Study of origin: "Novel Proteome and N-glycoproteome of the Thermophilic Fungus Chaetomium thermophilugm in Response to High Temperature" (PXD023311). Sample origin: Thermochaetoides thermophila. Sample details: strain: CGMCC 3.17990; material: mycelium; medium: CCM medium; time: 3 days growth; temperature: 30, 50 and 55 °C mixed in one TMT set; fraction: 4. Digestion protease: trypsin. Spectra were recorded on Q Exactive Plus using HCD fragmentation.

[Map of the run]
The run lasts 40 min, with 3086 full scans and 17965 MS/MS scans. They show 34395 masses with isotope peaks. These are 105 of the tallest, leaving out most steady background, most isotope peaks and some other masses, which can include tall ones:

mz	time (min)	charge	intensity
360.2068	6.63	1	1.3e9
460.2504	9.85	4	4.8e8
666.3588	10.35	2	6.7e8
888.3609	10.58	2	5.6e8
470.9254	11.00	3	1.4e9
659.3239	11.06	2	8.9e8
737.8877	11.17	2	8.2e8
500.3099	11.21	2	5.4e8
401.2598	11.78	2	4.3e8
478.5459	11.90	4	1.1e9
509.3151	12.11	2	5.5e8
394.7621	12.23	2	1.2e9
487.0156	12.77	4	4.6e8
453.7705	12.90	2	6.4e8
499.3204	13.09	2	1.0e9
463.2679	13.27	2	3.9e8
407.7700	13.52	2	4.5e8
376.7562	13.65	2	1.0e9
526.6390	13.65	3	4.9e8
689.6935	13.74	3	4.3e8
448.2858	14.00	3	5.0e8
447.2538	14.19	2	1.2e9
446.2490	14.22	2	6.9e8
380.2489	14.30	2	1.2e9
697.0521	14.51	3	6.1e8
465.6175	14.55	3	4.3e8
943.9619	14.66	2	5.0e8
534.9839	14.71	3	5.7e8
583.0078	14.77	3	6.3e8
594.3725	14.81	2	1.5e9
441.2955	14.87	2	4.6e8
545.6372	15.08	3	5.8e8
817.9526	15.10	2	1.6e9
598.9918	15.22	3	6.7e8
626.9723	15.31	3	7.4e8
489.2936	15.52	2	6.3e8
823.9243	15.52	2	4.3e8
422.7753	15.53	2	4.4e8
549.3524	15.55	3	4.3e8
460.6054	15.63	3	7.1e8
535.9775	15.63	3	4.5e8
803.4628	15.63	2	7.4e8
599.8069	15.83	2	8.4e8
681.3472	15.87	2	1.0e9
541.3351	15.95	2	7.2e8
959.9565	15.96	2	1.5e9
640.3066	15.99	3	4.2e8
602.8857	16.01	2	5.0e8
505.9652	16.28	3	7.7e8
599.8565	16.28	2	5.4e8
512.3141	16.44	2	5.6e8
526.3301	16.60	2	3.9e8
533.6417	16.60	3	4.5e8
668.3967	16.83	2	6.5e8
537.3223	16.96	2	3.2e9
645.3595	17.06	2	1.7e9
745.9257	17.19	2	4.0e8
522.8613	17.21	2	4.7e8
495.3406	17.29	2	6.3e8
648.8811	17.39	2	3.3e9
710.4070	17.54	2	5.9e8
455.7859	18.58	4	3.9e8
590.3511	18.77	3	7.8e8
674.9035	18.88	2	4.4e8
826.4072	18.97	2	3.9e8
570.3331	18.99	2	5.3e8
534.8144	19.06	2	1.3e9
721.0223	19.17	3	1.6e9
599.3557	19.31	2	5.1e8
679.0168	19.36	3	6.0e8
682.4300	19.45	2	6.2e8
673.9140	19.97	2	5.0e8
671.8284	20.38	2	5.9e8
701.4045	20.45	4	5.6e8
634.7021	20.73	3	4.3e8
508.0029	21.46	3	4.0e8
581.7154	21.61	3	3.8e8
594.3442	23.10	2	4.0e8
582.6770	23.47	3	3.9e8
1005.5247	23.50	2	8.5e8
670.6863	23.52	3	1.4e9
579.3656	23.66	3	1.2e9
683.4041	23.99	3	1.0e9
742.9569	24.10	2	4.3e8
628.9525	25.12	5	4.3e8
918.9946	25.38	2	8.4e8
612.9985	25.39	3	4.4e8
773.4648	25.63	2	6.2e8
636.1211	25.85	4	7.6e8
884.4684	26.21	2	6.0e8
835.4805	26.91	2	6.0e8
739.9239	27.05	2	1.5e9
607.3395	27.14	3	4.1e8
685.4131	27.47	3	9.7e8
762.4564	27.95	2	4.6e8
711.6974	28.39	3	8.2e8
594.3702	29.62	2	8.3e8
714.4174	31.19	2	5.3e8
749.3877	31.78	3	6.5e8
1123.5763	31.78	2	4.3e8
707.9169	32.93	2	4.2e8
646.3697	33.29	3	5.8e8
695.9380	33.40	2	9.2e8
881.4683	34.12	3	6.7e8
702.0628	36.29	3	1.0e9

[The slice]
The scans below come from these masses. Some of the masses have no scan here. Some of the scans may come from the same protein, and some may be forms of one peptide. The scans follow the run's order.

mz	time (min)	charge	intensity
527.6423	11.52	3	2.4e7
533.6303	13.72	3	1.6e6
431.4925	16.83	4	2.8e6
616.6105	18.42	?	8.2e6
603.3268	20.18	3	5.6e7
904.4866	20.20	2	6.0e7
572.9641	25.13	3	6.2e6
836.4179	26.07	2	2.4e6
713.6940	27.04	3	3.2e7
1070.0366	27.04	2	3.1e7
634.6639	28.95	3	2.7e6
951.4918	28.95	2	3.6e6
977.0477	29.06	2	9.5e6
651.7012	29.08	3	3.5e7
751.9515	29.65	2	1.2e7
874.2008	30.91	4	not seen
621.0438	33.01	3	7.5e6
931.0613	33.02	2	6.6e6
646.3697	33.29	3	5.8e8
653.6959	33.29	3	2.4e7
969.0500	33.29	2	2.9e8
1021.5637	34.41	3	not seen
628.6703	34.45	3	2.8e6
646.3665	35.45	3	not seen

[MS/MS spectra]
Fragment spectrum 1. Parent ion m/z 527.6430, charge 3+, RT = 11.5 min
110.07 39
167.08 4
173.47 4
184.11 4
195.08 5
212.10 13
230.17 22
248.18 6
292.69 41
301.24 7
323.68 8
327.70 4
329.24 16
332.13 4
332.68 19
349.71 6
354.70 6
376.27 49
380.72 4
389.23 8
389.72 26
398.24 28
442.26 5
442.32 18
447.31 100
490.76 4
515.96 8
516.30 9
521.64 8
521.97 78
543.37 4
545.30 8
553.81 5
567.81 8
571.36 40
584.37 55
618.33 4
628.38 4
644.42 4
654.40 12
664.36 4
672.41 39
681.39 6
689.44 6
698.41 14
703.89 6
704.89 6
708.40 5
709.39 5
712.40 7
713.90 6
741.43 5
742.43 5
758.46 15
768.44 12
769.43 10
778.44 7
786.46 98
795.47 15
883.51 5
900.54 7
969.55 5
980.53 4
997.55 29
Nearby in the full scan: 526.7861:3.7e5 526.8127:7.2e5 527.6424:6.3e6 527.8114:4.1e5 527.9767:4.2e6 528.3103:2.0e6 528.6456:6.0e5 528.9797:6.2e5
Assigned peaks: Imm-H (110.07); int NP-CO (184.11); int NP (212.10); whole tag (230.17); y3^2+ (292.69); a1 (301.24); b1 (329.24); y4^2+ (349.71); y1 (376.27); y5-NH3^2+ (389.72); y5^2+ (398.24); b2 (442.32); y2 (447.31); prec-H2O^3+ (521.64); prec-NH3^3+ (521.97); a3 (543.37); b8^2+ (567.81); b3 (571.36); y3 (584.37); y9-NH3^2+ (618.33); a4 (644.42); b4-H2O (654.40); b4 (672.41); y4-NH3 (681.39); y4 (698.41); a5 (758.46); b5-H2O (768.44); b5-NH3 (769.43); y5-NH3 (778.44); b5 (786.46); y5 (795.47); b6 (883.51); a7 (969.55); b7-NH3 (980.53); b7 (997.55)
What it could be:
- (tmt)-VLETNPNHAK(tmt), high
From: Uncharacterized protein (CTHT_0004500, G0RXW2, Chaetomium thermophilum)

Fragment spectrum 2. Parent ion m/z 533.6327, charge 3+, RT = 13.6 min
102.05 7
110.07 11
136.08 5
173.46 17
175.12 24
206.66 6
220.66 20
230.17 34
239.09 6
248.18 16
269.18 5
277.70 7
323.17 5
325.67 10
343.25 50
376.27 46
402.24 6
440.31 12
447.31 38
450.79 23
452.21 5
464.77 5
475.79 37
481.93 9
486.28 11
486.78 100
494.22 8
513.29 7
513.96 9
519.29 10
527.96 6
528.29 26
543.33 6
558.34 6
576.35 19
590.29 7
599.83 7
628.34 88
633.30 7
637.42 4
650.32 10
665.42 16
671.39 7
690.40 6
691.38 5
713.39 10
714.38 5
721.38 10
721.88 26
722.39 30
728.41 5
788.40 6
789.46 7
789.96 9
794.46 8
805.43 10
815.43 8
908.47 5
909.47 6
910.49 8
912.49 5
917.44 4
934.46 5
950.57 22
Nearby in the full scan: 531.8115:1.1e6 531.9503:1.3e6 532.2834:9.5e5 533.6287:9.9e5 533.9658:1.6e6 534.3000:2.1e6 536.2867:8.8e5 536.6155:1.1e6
Assigned peaks: Imm-E (102.05); whole tag (230.17); int PPQ (323.17); b1 (343.25); y1 (376.27); b2 (440.31); y2 (447.31); int PPQE (452.21); y3-H2O (558.34); y3 (576.35); a4 (637.42); b4 (665.42); y4 (691.38); y5-NH3 (788.40); b5 (794.46); y5 (805.43); y6-NH3 (917.44); y6 (934.46)
What it could be:
- (tmt)-LPPQENN(deam)EAK(tmt), low
- (tmt)-LPPQEN(deam)NEAK(tmt), low
From: Acyl-protein thioesterase 1 (CTHT_0012390, G0S154, Chaetomium thermophilum)

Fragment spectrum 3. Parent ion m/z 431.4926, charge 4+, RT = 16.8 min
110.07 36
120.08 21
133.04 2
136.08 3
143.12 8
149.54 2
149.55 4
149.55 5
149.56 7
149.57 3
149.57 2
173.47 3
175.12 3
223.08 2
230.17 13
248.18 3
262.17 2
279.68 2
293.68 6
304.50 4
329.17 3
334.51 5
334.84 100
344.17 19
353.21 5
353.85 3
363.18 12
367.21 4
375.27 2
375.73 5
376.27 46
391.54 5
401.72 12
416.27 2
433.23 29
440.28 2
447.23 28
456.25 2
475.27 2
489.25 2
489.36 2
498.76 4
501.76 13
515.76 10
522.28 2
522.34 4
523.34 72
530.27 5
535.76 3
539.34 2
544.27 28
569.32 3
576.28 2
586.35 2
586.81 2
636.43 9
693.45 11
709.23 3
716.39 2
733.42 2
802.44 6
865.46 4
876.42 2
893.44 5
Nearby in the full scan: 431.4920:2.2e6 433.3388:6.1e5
Assigned peaks: Imm-H (110.07); Imm-F (120.08); Imm-C(cam) (133.04); whole tag (230.17); y2^2+ (262.17); b3^2+ (293.68); b6^3+ (344.17); b7^3+ (363.18); b4^2+ (367.21); y1 (376.27); b2-NH3 (440.28); b5^2+ (447.23); b6^2+ (515.76); y2 (523.34); b7-NH3^2+ (535.76); b7^2+ (544.27); b3-NH3 (569.32); b3 (586.35); y3 (636.43); y4 (693.45); b4-NH3 (716.39); b4 (733.42); a5 (865.46); b5-NH3 (876.42); b5 (893.44)
What it could be:
- (tmt)-RAEFC(cam)HGLFK(tmt), high
From: cystathionine gamma-synthase (CTHT_0048260, G0SAY7, Chaetomium thermophilum)

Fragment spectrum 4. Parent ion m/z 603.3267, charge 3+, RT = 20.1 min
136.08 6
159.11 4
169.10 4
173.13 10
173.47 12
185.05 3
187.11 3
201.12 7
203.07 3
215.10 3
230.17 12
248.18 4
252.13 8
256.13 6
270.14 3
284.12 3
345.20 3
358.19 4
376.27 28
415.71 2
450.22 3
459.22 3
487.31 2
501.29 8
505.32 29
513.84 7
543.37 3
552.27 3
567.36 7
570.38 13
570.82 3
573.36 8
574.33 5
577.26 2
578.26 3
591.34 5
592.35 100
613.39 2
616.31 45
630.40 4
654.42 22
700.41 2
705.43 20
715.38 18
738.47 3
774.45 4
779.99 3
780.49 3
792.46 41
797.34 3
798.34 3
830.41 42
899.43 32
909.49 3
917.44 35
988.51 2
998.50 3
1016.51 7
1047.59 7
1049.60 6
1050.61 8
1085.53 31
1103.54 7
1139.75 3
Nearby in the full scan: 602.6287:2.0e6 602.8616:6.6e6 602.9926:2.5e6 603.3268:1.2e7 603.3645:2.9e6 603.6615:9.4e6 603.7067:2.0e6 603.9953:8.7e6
Assigned peaks: int SV-CO (159.11); int SV-H2O (169.10); int SI-CO (173.13); int DS-H2O (185.05); int SV (187.11); int SI (201.12); int DS (203.07); int VD (215.10); whole tag (230.17); b1 (345.20); y1 (376.27); y2-H2O (487.31); b3 (501.29); y2 (505.32); y3-H2O (574.33); y3 (592.35); b4 (616.31); y4 (705.43); b5 (715.38); y5-H2O (774.45); y5 (792.46); b6 (830.41); b7-H2O (899.43); b7 (917.44); a8 (988.51); b8-H2O (998.50); b8 (1016.51); b9-H2O (1085.53); b9 (1103.54)
What it could be:
- (tmt)-DGVDVDSVSISEK(tmt), high
From: DUF1348-domain-containing protein (CTHT_0014350, G0S1P6, Chaetomium thermophilum)

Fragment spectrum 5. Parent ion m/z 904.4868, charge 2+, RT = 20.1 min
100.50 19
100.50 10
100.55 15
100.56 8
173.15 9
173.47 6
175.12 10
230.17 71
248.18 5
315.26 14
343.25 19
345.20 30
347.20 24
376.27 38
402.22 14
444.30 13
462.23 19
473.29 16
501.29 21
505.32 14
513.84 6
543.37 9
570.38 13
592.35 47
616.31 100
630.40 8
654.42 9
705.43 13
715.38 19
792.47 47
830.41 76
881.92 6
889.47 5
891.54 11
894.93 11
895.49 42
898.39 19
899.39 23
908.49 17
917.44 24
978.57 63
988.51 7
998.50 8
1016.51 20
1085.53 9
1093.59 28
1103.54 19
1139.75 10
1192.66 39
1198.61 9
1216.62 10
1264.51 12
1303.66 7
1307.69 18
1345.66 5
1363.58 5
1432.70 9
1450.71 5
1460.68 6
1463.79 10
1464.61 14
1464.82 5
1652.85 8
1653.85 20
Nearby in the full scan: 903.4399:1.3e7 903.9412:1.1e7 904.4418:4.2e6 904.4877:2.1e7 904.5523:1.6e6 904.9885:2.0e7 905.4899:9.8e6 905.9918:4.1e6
Same neutral mass as scan 4, at another charge and at about the same time. Recurring here: scan 4's b7, b8, b9, y1, y2, y3, y4 and y5.
Assigned peaks: whole tag (230.17); b1 (345.20); y1 (376.27); b2 (402.22); a3 (473.29); b3 (501.29); y2 (505.32); y3 (592.35); b4 (616.31); y4 (705.43); b5 (715.38); y5 (792.47); b6 (830.41); y6 (891.54); prec-H2O^2+ (895.49); b7 (917.44); y7 (978.57); a8 (988.51); b8-H2O (998.50); b8 (1016.51); b9-H2O (1085.53); y8 (1093.59); b9 (1103.54); y9 (1192.66); b10-H2O (1198.61); b10 (1216.62); b11 (1303.66); y10 (1307.69); b12 (1432.70); y12 (1463.79)
What it could be:
- (tmt)-DGVDVDSVSISEK(tmt), high
From: DUF1348-domain-containing protein (CTHT_0014350, G0S1P6, Chaetomium thermophilum)

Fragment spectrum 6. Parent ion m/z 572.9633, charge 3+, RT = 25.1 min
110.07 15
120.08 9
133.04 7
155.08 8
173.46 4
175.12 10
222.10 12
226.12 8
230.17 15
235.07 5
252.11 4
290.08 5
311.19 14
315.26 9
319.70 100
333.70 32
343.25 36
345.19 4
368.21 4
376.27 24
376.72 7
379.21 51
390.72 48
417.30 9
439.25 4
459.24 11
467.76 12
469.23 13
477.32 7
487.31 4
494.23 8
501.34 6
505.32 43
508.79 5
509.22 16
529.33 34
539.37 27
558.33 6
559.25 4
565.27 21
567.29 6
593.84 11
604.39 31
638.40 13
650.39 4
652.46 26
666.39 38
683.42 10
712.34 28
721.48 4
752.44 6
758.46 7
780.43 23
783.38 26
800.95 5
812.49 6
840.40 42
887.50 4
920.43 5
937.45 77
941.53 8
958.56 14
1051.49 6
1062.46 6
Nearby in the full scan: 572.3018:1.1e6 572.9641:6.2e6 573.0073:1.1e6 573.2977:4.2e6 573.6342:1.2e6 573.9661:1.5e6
Assigned peaks: Imm-H (110.07); Imm-F (120.08); int PG (155.08); y1 (175.12); int PGA (226.12); whole tag (230.17); int HN (252.11); a1 (315.26); b3^2+ (333.70); b1 (343.25); y3 (379.21); b4^2+ (390.72); b5^2+ (439.25); b6-NH3^2+ (459.24); b6^2+ (467.76); y9^2+ (469.23); y4 (494.23); a2 (501.34); b2 (529.33); int PGAFAN(deam) (559.25); y5 (565.27); prec-NH3^3+ (567.29); a3 (638.40); b3 (666.39); y6 (712.34); a4 (752.44); b4 (780.43); y7 (783.38); y8 (840.40); y9-NH3 (920.43); y9 (937.45); y10 (1051.49)
What it could be:
- (tmt)-LWHNPGAFAN(deam)GFR, high
From: Amino acid permease/ SLC12A domain-containing protein (CTHT_0001790, G0RZ58, Chaetomium thermophilum)

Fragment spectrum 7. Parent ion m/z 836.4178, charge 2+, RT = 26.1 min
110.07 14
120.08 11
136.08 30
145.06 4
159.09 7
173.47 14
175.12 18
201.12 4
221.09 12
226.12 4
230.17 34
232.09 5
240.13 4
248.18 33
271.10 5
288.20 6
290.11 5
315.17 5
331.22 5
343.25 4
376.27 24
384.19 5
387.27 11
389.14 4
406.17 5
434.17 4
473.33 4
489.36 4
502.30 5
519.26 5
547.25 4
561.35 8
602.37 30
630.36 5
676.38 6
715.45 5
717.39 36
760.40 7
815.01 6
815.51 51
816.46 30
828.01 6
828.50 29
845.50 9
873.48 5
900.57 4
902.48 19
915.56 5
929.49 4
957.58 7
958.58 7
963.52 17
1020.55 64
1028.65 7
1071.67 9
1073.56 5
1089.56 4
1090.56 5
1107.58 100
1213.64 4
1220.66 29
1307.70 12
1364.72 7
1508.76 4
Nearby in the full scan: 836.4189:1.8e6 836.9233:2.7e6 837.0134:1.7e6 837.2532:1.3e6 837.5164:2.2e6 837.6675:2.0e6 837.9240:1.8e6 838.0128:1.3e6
Assigned peaks: Imm-F (120.08); Imm-Y (136.08); int GS (145.06); y1 (175.12); int SL (201.12); b2 (221.09); int SGS (232.09); y2 (288.20); b3-H2O (290.11); int VSQ (315.17); y3 (387.27); b5-H2O (434.17); y4 (502.30); b6-H2O (547.25); y5 (630.36); y6 (717.39); y7 (816.46); y8 (963.52); y9 (1020.55); y10-H2O (1089.56); y10-H2O isotope (1090.56); y10 (1107.58); y11 (1220.66); y12 (1307.70); y13 (1364.72); y15 (1508.76)
What it could be:
- YGSGSLSGFVSQDVLR, high
From: Aspartic-type endopeptidase-like protein (CTHT_0016370, G0S288, Chaetomium thermophilum)

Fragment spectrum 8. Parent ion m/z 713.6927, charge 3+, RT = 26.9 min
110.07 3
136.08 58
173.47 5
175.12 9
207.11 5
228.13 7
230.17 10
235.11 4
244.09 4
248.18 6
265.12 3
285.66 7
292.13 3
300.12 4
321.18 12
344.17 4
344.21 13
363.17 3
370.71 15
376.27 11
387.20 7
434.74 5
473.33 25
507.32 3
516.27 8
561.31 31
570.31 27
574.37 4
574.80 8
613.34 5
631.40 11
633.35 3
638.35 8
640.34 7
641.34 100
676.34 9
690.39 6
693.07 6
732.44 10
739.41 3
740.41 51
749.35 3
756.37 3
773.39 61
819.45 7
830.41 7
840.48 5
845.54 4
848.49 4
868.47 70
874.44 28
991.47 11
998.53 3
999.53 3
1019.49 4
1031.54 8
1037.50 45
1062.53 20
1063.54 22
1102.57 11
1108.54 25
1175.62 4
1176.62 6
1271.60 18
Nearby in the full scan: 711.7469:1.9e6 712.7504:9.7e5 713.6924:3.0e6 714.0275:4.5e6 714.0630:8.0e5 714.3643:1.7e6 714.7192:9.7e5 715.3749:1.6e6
Assigned peaks: Imm-Y (136.08); y1 (175.12); int YA-CO (207.11); int VQ (228.13); whole tag (230.17); int YA (235.11); int YT (265.12); int QY (292.13); int PDS (300.12); y2-NH3 (344.17); b1 (344.21); int QYA (363.17); y6^2+ (387.20); y4 (561.31); b3 (570.31); b4 (641.34); y5 (676.34); b5 (740.41); y6-NH3 (756.37); y6 (773.39); a6 (840.48); b6 (868.47); y7 (874.44); y8-H2O (1019.49); b7 (1031.54); y8 (1037.50); b8 (1102.57); y9 (1108.54); y10 (1271.60)
What it could be:
- (tmt)-NPEAVQYAYTPDSIWR, high
From: DUF1348-domain-containing protein (CTHT_0014350, G0S1P6, Chaetomium thermophilum)

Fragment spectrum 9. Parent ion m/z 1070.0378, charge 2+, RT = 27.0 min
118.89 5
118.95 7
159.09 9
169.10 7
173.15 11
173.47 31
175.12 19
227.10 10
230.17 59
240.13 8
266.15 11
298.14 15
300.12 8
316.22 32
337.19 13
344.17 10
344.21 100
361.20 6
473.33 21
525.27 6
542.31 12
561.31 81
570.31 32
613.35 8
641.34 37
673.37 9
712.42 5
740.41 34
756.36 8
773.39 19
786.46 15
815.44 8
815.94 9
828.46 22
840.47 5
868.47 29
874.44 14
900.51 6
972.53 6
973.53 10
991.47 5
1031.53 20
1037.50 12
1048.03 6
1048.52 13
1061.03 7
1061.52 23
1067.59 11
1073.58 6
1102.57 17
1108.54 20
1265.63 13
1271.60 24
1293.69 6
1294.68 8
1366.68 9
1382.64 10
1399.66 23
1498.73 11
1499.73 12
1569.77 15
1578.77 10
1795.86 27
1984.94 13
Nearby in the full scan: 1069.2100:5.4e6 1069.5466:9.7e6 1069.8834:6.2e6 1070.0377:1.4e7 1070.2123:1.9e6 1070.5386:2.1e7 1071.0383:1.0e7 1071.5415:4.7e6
The same neutral mass as scan 8, in a different charge state and at about the same time. The peaks in common include that scan's b8, y1, y4, y6, y7, y8, y9 and y10.
Assigned peaks: Imm-W (159.09); y1 (175.12); int PE (227.10); whole tag (230.17); int PEA (298.14); int PDS (300.12); a1 (316.22); y2-NH3 (344.17); b1 (344.21); y2 (361.20); int PEAVQ (525.27); a3 (542.31); y4 (561.31); b3 (570.31); a4 (613.35); b4 (641.34); a5 (712.42); b5 (740.41); y6-NH3 (756.36); y6 (773.39); a6 (840.47); b6 (868.47); y7 (874.44); b7 (1031.53); y8 (1037.50); prec-H2O^2+ (1061.03); prec-NH3^2+ (1061.52); b8 (1102.57); y9 (1108.54); b9 (1265.63); y10 (1271.60); b10 (1366.68); y11-NH3 (1382.64); y11 (1399.66); y12 (1498.73); y12 isotope (1499.73); y13 (1569.77); b12 (1578.77); y15 (1795.86)
What it could be:
- (tmt)-NPEAVQYAYTPDSIWR, high
From: DUF1348-domain-containing protein (CTHT_0014350, G0S1P6, Chaetomium thermophilum)

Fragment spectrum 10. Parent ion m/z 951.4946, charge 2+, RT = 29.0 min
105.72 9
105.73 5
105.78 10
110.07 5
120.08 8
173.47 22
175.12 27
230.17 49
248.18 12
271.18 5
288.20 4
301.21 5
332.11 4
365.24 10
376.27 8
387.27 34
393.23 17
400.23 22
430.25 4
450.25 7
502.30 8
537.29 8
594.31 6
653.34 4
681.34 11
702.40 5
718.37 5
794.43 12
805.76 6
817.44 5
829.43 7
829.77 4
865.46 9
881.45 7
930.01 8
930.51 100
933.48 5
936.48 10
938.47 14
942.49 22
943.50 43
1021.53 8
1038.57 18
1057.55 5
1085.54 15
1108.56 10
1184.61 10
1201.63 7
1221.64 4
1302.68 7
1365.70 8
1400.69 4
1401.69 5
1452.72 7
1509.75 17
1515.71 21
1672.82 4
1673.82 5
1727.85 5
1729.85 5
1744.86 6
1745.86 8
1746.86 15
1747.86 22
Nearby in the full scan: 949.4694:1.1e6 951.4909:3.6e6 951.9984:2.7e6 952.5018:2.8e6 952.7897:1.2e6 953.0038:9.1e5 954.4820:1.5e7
Relative to scan 7, the neutral mass is about 230.15 Da heavier. Shared peaks include that scan's y1, y2, y3 and y4.
Assigned peaks: Imm-F (120.08); y1 (175.12); whole tag (230.17); y2-NH3 (271.18); y2 (288.20); int SQ(deam)D (332.11); a1 (365.24); y3 (387.27); b1 (393.23); b2 (450.25); y4 (502.30); b3 (537.29); b4 (594.31); a5 (653.34); b5 (681.34); y6 (718.37); b6 (794.43); y7 (817.44); b7 (881.45); b8 (938.47); prec-H2O^2+ (942.49); y9 (1021.53); a9 (1057.55); b9 (1085.54); y10 (1108.56); b10 (1184.61); y11 (1221.64); y13 (1365.70); b12 (1400.69); b12 isotope (1401.69); y14 (1452.72); y15 (1509.75); b13 (1515.71); b15 (1727.85)
What it could be:
- (tmt)-YGSGSLSGFVSQ(deam)DVLR, high
From: Aspartic-type endopeptidase-like protein (CTHT_0016370, G0S288, Chaetomium thermophilum)

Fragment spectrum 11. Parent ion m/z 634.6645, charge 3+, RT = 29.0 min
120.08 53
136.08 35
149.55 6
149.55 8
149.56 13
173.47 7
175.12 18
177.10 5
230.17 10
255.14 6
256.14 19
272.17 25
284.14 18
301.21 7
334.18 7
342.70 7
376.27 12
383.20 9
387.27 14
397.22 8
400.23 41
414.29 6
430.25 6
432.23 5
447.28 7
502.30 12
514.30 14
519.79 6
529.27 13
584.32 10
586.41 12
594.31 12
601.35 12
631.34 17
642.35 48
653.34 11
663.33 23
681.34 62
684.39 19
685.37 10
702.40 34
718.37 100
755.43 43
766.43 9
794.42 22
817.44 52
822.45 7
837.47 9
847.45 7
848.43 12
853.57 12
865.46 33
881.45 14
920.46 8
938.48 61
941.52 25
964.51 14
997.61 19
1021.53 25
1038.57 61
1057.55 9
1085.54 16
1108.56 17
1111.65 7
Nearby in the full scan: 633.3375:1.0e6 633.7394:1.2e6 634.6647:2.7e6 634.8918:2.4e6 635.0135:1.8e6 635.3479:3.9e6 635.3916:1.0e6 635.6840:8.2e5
Same neutral mass as scan 10, at another charge and at about the same time. Recurring here: scan 10's b9, y1, y3, y4, y6, y7, y9 and y10.
Assigned peaks: Imm-F (120.08); Imm-Y (136.08); y1 (175.12); whole tag (230.17); y3 (387.27); y4 (502.30); b4 (594.31); y5 (631.34); a5 (653.34); b5-H2O (663.33); b5 (681.34); y6 (718.37); a6 (766.43); b6 (794.42); y7 (817.44); b7 (881.45); b8-H2O (920.46); b8 (938.48); y8 (964.51); y9 (1021.53); a9 (1057.55); b9 (1085.54); y10 (1108.56)
What it could be:
- (tmt)-YGSGSLSGFVSQ(deam)DVLR, high
From: Aspartic-type endopeptidase-like protein (CTHT_0016370, G0S288, Chaetomium thermophilum)

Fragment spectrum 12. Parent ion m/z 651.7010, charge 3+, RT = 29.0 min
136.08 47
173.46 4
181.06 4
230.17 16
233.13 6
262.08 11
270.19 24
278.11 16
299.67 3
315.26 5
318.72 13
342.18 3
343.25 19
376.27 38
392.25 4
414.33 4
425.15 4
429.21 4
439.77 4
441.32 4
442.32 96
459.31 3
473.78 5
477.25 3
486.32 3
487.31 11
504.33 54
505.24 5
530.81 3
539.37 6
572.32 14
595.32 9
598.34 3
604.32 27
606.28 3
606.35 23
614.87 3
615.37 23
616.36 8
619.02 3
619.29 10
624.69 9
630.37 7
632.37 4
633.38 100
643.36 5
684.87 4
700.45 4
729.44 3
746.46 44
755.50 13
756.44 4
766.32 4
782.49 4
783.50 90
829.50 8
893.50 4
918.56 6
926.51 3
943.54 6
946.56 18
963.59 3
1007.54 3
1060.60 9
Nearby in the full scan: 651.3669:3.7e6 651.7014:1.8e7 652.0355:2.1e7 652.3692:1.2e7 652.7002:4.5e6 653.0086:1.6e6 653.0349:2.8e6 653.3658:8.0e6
Assigned peaks: Imm-Y (136.08); whole tag (230.17); int NM(ox) (262.08); int YN (278.11); a1 (315.26); int PPF (342.18); b1 (343.25); y1 (376.27); a2 (414.33); int YNM(ox) (425.15); b2 (442.32); y2-H2O (486.32); y2-NH3 (487.31); y2 (504.33); int PPFY (505.24); b3 (539.37); y3-H2O (615.37); int PPFYN (619.29); prec-CH4SO^3+ (630.37); y3 (633.38); y4-NH3 (729.44); y4 (746.46); a5 (755.50); int PPFYNM(ox) (766.32); b5 (783.50); y5-CH4SO (829.50); y5 (893.50); a6 (918.56); y6-CH4SO (943.54); b6 (946.56); y6 (1007.54); b7 (1060.60)
What it could be:
- (tmt)-IVPPFYNM(ox)IEQK(tmt), high
From: Aspartic-type endopeptidase-like protein (CTHT_0016370, G0S288, Chaetomium thermophilum)

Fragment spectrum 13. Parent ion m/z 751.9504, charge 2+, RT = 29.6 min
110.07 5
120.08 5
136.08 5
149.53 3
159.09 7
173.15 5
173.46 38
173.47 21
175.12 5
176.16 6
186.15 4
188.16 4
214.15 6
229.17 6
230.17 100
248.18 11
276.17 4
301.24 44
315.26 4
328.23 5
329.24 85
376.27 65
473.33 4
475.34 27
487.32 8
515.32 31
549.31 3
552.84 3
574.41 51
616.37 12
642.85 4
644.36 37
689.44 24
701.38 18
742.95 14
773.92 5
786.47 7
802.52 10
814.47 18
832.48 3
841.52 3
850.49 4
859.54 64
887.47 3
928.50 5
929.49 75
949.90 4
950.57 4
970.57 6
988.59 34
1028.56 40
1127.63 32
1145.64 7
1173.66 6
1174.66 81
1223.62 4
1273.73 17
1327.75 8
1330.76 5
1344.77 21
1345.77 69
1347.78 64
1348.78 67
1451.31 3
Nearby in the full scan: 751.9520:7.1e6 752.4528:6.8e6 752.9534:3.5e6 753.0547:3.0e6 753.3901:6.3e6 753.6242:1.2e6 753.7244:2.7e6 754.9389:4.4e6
Assigned peaks: Imm-W (159.09); whole tag (230.17); a1 (301.24); b1 (329.24); y1 (376.27); y2 (475.34); a2 (487.32); b2 (515.32); y3 (574.41); a3 (616.37); b3 (644.36); y4 (689.44); b4 (701.38); prec-H2O^2+ (742.95); a5 (786.47); y5 (802.52); b5 (814.47); y6-H2O (841.52); y6 (859.54); b6 (929.49); y7-H2O (970.57); y7 (988.59); b7 (1028.56); b8 (1127.63); y8 (1174.66)
What it could be:
- (tmt)-VWEGLDVVK(tmt), high
From: Nucleoside diphosphate kinase (CTHT_0064950, G0SG41, Chaetomium thermophilum)

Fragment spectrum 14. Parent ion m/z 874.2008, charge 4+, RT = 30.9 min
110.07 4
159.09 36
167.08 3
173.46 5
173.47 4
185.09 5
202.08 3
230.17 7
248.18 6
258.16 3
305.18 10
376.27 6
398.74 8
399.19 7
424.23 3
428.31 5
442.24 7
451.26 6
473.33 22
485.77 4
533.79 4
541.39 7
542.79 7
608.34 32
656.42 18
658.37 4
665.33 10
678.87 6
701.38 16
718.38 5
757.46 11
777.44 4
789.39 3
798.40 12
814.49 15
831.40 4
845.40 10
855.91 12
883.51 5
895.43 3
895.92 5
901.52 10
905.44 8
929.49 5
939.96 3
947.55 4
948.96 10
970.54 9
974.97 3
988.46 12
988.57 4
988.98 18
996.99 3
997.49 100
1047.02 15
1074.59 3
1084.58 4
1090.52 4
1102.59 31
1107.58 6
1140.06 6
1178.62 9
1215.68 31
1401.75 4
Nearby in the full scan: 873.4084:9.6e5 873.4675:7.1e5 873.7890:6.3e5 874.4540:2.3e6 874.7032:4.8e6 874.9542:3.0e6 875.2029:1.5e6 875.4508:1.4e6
Assigned peaks: Imm-H (110.07); Imm-W (159.09); int PS-H2O (167.08); int PS (185.09); int SN (202.08); whole tag (230.17); y1 (376.27); int PSVD (399.19); b2 (428.31); b3 (541.39); b4 (656.42); y15^3+ (665.33); y10^2+ (718.38); b5 (757.46); y11-H2O^2+ (789.39); y11^2+ (798.40); b6 (814.49); y12^2+ (855.91); b7-H2O (883.51); b7 (901.52); y13^2+ (905.44); y14-H2O^2+ (939.96); y5 (947.55); y14^2+ (948.96); b8-H2O (970.54); y15-NH3^2+ (988.98); y15^2+ (997.49); y16^2+ (1047.02); a9 (1074.59); b9-H2O (1084.58); b9 (1102.59); y6 (1107.58); y17^2+ (1140.06); y7 (1178.62); b10 (1215.68); b11 (1401.75)
What it could be:
- (tmt)-VVLDTGSSNLWVPSVDC(cam)GSIAC(cam)YLH(cam)TK(tmt), medium
From: Aspartic-type endopeptidase-like protein (CTHT_0016370, G0S288, Chaetomium thermophilum), if the peptide is right

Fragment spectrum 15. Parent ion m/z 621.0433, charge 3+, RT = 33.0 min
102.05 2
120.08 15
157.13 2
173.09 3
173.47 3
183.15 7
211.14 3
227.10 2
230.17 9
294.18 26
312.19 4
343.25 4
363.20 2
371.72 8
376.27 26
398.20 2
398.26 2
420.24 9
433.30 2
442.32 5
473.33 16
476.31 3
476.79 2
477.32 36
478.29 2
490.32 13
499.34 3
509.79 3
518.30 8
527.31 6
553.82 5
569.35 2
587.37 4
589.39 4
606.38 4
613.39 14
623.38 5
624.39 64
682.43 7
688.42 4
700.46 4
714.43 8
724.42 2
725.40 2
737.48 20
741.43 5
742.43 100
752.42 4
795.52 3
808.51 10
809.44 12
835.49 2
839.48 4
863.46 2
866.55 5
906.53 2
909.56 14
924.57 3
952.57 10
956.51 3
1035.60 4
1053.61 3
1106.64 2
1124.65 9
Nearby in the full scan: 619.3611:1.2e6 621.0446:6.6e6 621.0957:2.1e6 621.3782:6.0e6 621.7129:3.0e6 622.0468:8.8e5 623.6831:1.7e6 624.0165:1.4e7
Assigned peaks: Imm-E (102.05); Imm-F (120.08); int TA (173.09); int PI-CO (183.15); int PI (211.14); int EP (227.10); whole tag (230.17); int PIT-H2O (294.18); int PIT (312.19); b1 (343.25); y1 (376.27); b2 (442.32); y2 (477.32); b3 (499.34); y3-H2O (606.38); b4 (613.39); y3 (624.39); a5 (714.43); b5-H2O (724.42); b5-NH3 (725.40); y4 (737.48); b5 (742.43); y5 (808.51); b6 (839.48); y6 (909.56); a7 (924.57); b7 (952.57); b8-H2O (1035.60); b8 (1053.61); b9-H2O (1106.64); b9 (1124.65)
What it could be:
- (tmt)-LVGNEPITAIFTK(tmt), high
From: Uncharacterized protein (CTHT_0068880, G0SH65, Chaetomium thermophilum)

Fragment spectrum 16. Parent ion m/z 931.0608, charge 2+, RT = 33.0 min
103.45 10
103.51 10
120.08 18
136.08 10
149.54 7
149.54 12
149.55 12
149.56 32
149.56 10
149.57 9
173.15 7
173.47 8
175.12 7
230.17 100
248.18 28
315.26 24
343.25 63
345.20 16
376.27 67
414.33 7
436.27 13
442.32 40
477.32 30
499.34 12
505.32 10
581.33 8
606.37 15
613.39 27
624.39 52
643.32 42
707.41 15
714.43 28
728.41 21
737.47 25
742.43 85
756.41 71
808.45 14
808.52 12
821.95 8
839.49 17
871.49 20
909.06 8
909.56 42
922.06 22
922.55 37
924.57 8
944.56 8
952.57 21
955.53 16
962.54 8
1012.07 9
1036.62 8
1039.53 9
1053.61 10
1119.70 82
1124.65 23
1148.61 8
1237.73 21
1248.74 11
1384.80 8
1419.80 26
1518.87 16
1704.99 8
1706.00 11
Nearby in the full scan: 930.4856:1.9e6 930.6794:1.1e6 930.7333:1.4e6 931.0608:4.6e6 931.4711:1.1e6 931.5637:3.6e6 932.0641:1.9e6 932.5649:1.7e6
The same neutral mass as scan 15, in a different charge state and at about the same time. Recurring here: scan 15's b8, b9, y1, y2, y3, y4, y5 and y6.
Assigned peaks: Imm-F (120.08); whole tag (230.17); a1 (315.26); b1 (343.25); y1 (376.27); a2 (414.33); b2 (442.32); y2 (477.32); b3 (499.34); b4 (613.39); y3 (624.39); a5 (714.43); y4 (737.47); b5 (742.43); y5 (808.52); b6 (839.49); y6 (909.56); prec-H2O^2+ (922.06); prec-NH3^2+ (922.55); a7 (924.57); b7 (952.57); b8 (1053.61); y8 (1119.70); b9 (1124.65); b10 (1237.73); y9 (1248.74); b11 (1384.80); y11 (1419.80); y12 (1518.87)
What it could be:
- (tmt)-LVGNEPITAIFTK(tmt), high
From: Uncharacterized protein (CTHT_0068880, G0SH65, Chaetomium thermophilum)

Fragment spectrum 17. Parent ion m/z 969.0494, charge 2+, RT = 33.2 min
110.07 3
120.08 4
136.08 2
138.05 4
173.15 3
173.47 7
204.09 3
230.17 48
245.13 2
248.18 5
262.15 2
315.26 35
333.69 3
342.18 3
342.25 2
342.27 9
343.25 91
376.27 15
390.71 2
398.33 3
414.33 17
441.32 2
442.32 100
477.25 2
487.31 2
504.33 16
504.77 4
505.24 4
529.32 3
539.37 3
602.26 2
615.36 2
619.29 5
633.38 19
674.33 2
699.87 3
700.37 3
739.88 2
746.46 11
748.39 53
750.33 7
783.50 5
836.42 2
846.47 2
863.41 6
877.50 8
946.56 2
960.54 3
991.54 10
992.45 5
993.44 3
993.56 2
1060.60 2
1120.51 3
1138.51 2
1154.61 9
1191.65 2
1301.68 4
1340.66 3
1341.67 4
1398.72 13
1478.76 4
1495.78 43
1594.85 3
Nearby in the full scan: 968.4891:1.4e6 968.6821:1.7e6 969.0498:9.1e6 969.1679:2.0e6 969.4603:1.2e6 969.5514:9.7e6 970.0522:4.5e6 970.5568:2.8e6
Against scan 12, the neutral mass is about 16.00 Da lighter. Shared peaks include scan 12's b3, b5, b6, b7, y1, y2, y3 and y4. Shifted by that mass: that scan's y5 to 877.50, y6 to 991.54.
Assigned peaks: Imm-F (120.08); Imm-Y (136.08); whole tag (230.17); int PF (245.13); a1 (315.26); int PPF (342.18); b1 (343.25); y1 (376.27); a2 (414.33); b2 (442.32); y2-NH3 (487.31); y2 (504.33); b3 (539.37); y3-H2O (615.36); int PPFYN (619.29); y3 (633.38); y9^2+ (699.87); y9^2+ isotope (700.37); y10-NH3^2+ (739.88); y4 (746.46); y10^2+ (748.39); int PPFYNM (750.33); b5 (783.50); y5 (877.50); b6 (946.56); prec-NH3^2+ (960.54); y6 (991.54); b7 (1060.60); y7 (1154.61); b8 (1191.65); y8 (1301.68); y9 (1398.72); y10-NH3 (1478.76); y10 (1495.78); y11 (1594.85)
What it could be:
- (tmt)-IVPPFYNMIEQK(tmt), high
From: Aspartic-type endopeptidase-like protein (CTHT_0016370, G0S288, Chaetomium thermophilum)

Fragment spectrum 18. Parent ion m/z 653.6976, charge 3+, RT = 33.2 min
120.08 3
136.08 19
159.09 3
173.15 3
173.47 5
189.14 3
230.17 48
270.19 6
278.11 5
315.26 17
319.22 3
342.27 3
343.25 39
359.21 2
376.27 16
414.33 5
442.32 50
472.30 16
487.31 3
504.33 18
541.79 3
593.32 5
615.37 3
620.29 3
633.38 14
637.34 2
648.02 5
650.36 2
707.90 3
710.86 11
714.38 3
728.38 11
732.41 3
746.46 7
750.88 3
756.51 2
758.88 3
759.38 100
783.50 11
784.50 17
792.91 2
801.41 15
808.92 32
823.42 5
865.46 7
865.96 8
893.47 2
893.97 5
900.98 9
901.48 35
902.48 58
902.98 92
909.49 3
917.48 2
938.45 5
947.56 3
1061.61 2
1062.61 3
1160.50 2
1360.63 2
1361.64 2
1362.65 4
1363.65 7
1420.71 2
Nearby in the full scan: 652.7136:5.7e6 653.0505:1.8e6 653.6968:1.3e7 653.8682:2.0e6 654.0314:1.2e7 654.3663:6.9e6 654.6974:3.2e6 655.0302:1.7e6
Assigned peaks: none
What it could be: no peptide assigned

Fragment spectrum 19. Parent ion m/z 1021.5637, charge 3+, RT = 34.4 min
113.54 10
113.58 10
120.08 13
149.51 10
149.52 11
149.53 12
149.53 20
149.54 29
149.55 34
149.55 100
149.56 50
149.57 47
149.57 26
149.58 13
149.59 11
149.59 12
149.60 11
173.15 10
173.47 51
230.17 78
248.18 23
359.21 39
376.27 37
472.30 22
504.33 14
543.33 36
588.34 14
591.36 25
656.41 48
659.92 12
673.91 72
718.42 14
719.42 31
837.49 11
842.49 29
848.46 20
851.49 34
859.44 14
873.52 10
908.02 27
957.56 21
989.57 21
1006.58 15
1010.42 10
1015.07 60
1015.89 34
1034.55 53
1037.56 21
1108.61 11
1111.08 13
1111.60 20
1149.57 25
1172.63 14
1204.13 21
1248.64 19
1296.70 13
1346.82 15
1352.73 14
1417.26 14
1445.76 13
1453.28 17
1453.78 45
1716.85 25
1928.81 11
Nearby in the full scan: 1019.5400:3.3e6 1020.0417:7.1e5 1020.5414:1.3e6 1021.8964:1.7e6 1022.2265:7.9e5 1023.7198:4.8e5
Assigned peaks: Imm-F (120.08); whole tag (230.17); b1 (359.21); y1 (376.27); b2 (472.30); y2 (504.33); b3 (543.33); y3 (591.36); b4 (656.41); b7^2+ (673.91); y4 (719.42); b5 (842.49); y5 (848.46); b10^2+ (851.49); b11^2+ (908.02); b12^2+ (957.56); b6 (989.57); b13^2+ (1015.07); prec-NH3^3+ (1015.89); y6 (1034.55); y13^2+ (1037.56); y14^2+ (1111.08); y7 (1149.57); b15^2+ (1172.63); y15^2+ (1204.13); y8 (1248.64); b7 (1346.82); y18^2+ (1352.73); y12 (1716.85)
What it could be:
- (tmt)-EIALWFK(tmt)PEELVDWEQSQK(tmt), high
From: Nucleoside diphosphate kinase (CTHT_0064950, G0SG41, Chaetomium thermophilum)

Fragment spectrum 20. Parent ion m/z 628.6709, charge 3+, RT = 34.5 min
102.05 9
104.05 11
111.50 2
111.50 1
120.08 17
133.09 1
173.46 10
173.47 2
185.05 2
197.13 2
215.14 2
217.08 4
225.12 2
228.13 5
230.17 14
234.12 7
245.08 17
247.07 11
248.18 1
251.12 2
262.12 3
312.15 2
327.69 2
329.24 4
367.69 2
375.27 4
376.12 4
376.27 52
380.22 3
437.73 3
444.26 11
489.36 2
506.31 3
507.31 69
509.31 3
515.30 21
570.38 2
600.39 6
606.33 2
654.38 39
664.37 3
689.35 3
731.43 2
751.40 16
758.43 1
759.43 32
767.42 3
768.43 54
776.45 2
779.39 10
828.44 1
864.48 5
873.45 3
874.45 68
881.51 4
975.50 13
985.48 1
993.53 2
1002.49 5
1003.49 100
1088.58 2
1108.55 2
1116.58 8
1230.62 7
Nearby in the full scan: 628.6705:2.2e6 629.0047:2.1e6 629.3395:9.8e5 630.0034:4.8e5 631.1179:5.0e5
Assigned peaks: Imm-E (102.05); Imm-M (104.05); Imm-F (120.08); int DE-CO (217.08); int IN (228.13); whole tag (230.17); int NF-CO (234.12); int DE (245.08); int MD (247.07); int NF (262.12); y3^2+ (327.69); b1 (329.24); int MDE (376.12); y1 (376.27); b2 (444.26); y2 (507.31); b3 (515.30); y3 (654.38); a5 (731.43); y4-NH3 (751.40); b5 (759.43); y4 (768.43); y5-NH3 (864.48); b6 (874.45); y5 (881.51); a7 (975.50); b7-H2O (985.48); y6-NH3 (993.53); b7 (1003.49); a8 (1088.58); y7-NH3 (1108.55); b8 (1116.58); b9 (1230.62)
What it could be:
- (tmt)-VDALMDEINFMK(tmt), high
From: Keratin, type II cytoskeletal 5 (KRT5, P13647, Homo sapiens) (or a close relative), a common contaminant

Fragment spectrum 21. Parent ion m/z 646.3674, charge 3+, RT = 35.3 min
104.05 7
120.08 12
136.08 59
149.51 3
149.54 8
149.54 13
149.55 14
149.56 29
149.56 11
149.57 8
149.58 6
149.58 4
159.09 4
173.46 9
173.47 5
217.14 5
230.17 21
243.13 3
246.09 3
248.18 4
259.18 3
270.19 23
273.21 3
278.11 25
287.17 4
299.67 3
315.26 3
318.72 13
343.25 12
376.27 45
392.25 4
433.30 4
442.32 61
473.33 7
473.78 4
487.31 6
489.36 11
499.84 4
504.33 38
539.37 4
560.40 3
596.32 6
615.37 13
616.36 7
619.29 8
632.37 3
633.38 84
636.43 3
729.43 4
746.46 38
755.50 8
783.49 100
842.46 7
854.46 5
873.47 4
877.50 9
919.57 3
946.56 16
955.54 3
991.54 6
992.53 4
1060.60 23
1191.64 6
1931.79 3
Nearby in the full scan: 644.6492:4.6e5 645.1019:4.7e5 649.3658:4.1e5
The same neutral mass as scan 17, in a different charge state, but 2 min later. Shared peaks include that scan's b7, b8, y1, y2, y3, y4, y5 and y6.
Assigned peaks: Imm-M (104.05); Imm-F (120.08); Imm-Y (136.08); whole tag (230.17); int IE (243.13); int NM (246.09); int YN (278.11); a1 (315.26); b1 (343.25); y1 (376.27); b2 (442.32); y2-NH3 (487.31); y2 (504.33); b3 (539.37); y3-H2O (615.37); int PPFYN (619.29); y3 (633.38); b4 (636.43); y4-NH3 (729.43); y4 (746.46); a5 (755.50); b5 (783.49); y5 (877.50); b6 (946.56); y6 (991.54); b7 (1060.60); b8 (1191.64)
What it could be:
- (tmt)-IVPPFYNMIEQK(tmt), high
From: Aspartic-type endopeptidase-like protein (CTHT_0016370, G0S288, Chaetomium thermophilum)

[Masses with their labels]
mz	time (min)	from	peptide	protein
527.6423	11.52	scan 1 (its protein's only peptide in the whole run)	(tmt)-VLETNPNHAK(tmt)	Uncharacterized protein (G0RXW2) (rests on one peptide)
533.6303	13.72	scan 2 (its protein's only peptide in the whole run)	(tmt)-LPPQENN(deam)EAK(tmt) (site uncertain)	Acyl-protein thioesterase 1 (G0S154) (rests on one peptide)
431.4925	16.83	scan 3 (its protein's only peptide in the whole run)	(tmt)-RAEFC(cam)HGLFK(tmt)	cystathionine gamma-synthase (G0SAY7) (rests on one peptide)
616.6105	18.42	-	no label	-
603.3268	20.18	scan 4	(tmt)-DGVDVDSVSISEK(tmt)	DUF1348-domain-containing protein (G0S1P6)
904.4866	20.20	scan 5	(tmt)-DGVDVDSVSISEK(tmt)	DUF1348-domain-containing protein (G0S1P6)
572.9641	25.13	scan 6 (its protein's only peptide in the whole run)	(tmt)-LWHNPGAFAN(deam)GFR	Amino acid permease/ SLC12A domain-containing protein (G0RZ58) (rests on one peptide)
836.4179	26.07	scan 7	YGSGSLSGFVSQDVLR	Aspartic-type endopeptidase-like protein (G0S288)
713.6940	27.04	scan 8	(tmt)-NPEAVQYAYTPDSIWR	DUF1348-domain-containing protein (G0S1P6)
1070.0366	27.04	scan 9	(tmt)-NPEAVQYAYTPDSIWR	DUF1348-domain-containing protein (G0S1P6)
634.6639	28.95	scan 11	(tmt)-YGSGSLSGFVSQ(deam)DVLR	Aspartic-type endopeptidase-like protein (G0S288)
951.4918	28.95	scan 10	(tmt)-YGSGSLSGFVSQ(deam)DVLR	Aspartic-type endopeptidase-like protein (G0S288)
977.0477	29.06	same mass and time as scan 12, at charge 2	(tmt)-IVPPFYNM(ox)IEQK(tmt)	Aspartic-type endopeptidase-like protein (G0S288)
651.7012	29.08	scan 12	(tmt)-IVPPFYNM(ox)IEQK(tmt)	Aspartic-type endopeptidase-like protein (G0S288)
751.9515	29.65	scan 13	(tmt)-VWEGLDVVK(tmt)	Nucleoside diphosphate kinase (G0SG41)
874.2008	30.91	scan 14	(tmt)-VVLDTGSSNLWVPSVDC(cam)GSIAC(cam)YLH(cam)TK(tmt) (uncertain)	Aspartic-type endopeptidase-like protein (G0S288), if the peptide is right
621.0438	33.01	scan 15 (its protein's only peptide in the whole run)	(tmt)-LVGNEPITAIFTK(tmt)	Uncharacterized protein (G0SH65) (rests on one peptide)
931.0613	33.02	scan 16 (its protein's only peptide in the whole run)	(tmt)-LVGNEPITAIFTK(tmt)	Uncharacterized protein (G0SH65) (rests on one peptide)
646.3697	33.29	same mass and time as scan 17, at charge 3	(tmt)-IVPPFYNMIEQK(tmt)	Aspartic-type endopeptidase-like protein (G0S288)
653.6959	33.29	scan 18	no label	-
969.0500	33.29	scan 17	(tmt)-IVPPFYNMIEQK(tmt)	Aspartic-type endopeptidase-like protein (G0S288)
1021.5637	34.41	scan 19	(tmt)-EIALWFK(tmt)PEELVDWEQSQK(tmt)	Nucleoside diphosphate kinase (G0SG41)
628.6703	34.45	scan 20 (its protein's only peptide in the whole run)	(tmt)-VDALMDEINFMK(tmt)	KRT5 of Homo sapiens (or a close relative), a contaminant (rests on one peptide)
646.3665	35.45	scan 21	(tmt)-IVPPFYNMIEQK(tmt)	Aspartic-type endopeptidase-like protein (G0S288)

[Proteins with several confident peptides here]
- Scans 4, 5, 8 and 9: 2 peptides of DUF1348-domain-containing protein (CTHT_0014350, G0S1P6, Chaetomium thermophilum). These scans cover residues 31-46 and 139-151 of its 153 residues.
- Scans 7, 10, 11, 12, 17 and 21: 2 peptides of Aspartic-type endopeptidase-like protein (CTHT_0016370, G0S288, Chaetomium thermophilum). These scans cover residues 147-162 and 205-216 of its 396 residues. Scan 14 may belong here too.
- Scans 13 and 19: 2 peptides of Nucleoside diphosphate kinase (CTHT_0064950, G0SG41, Chaetomium thermophilum). These scans cover residues 77-85 and 129-147 of its 152 residues.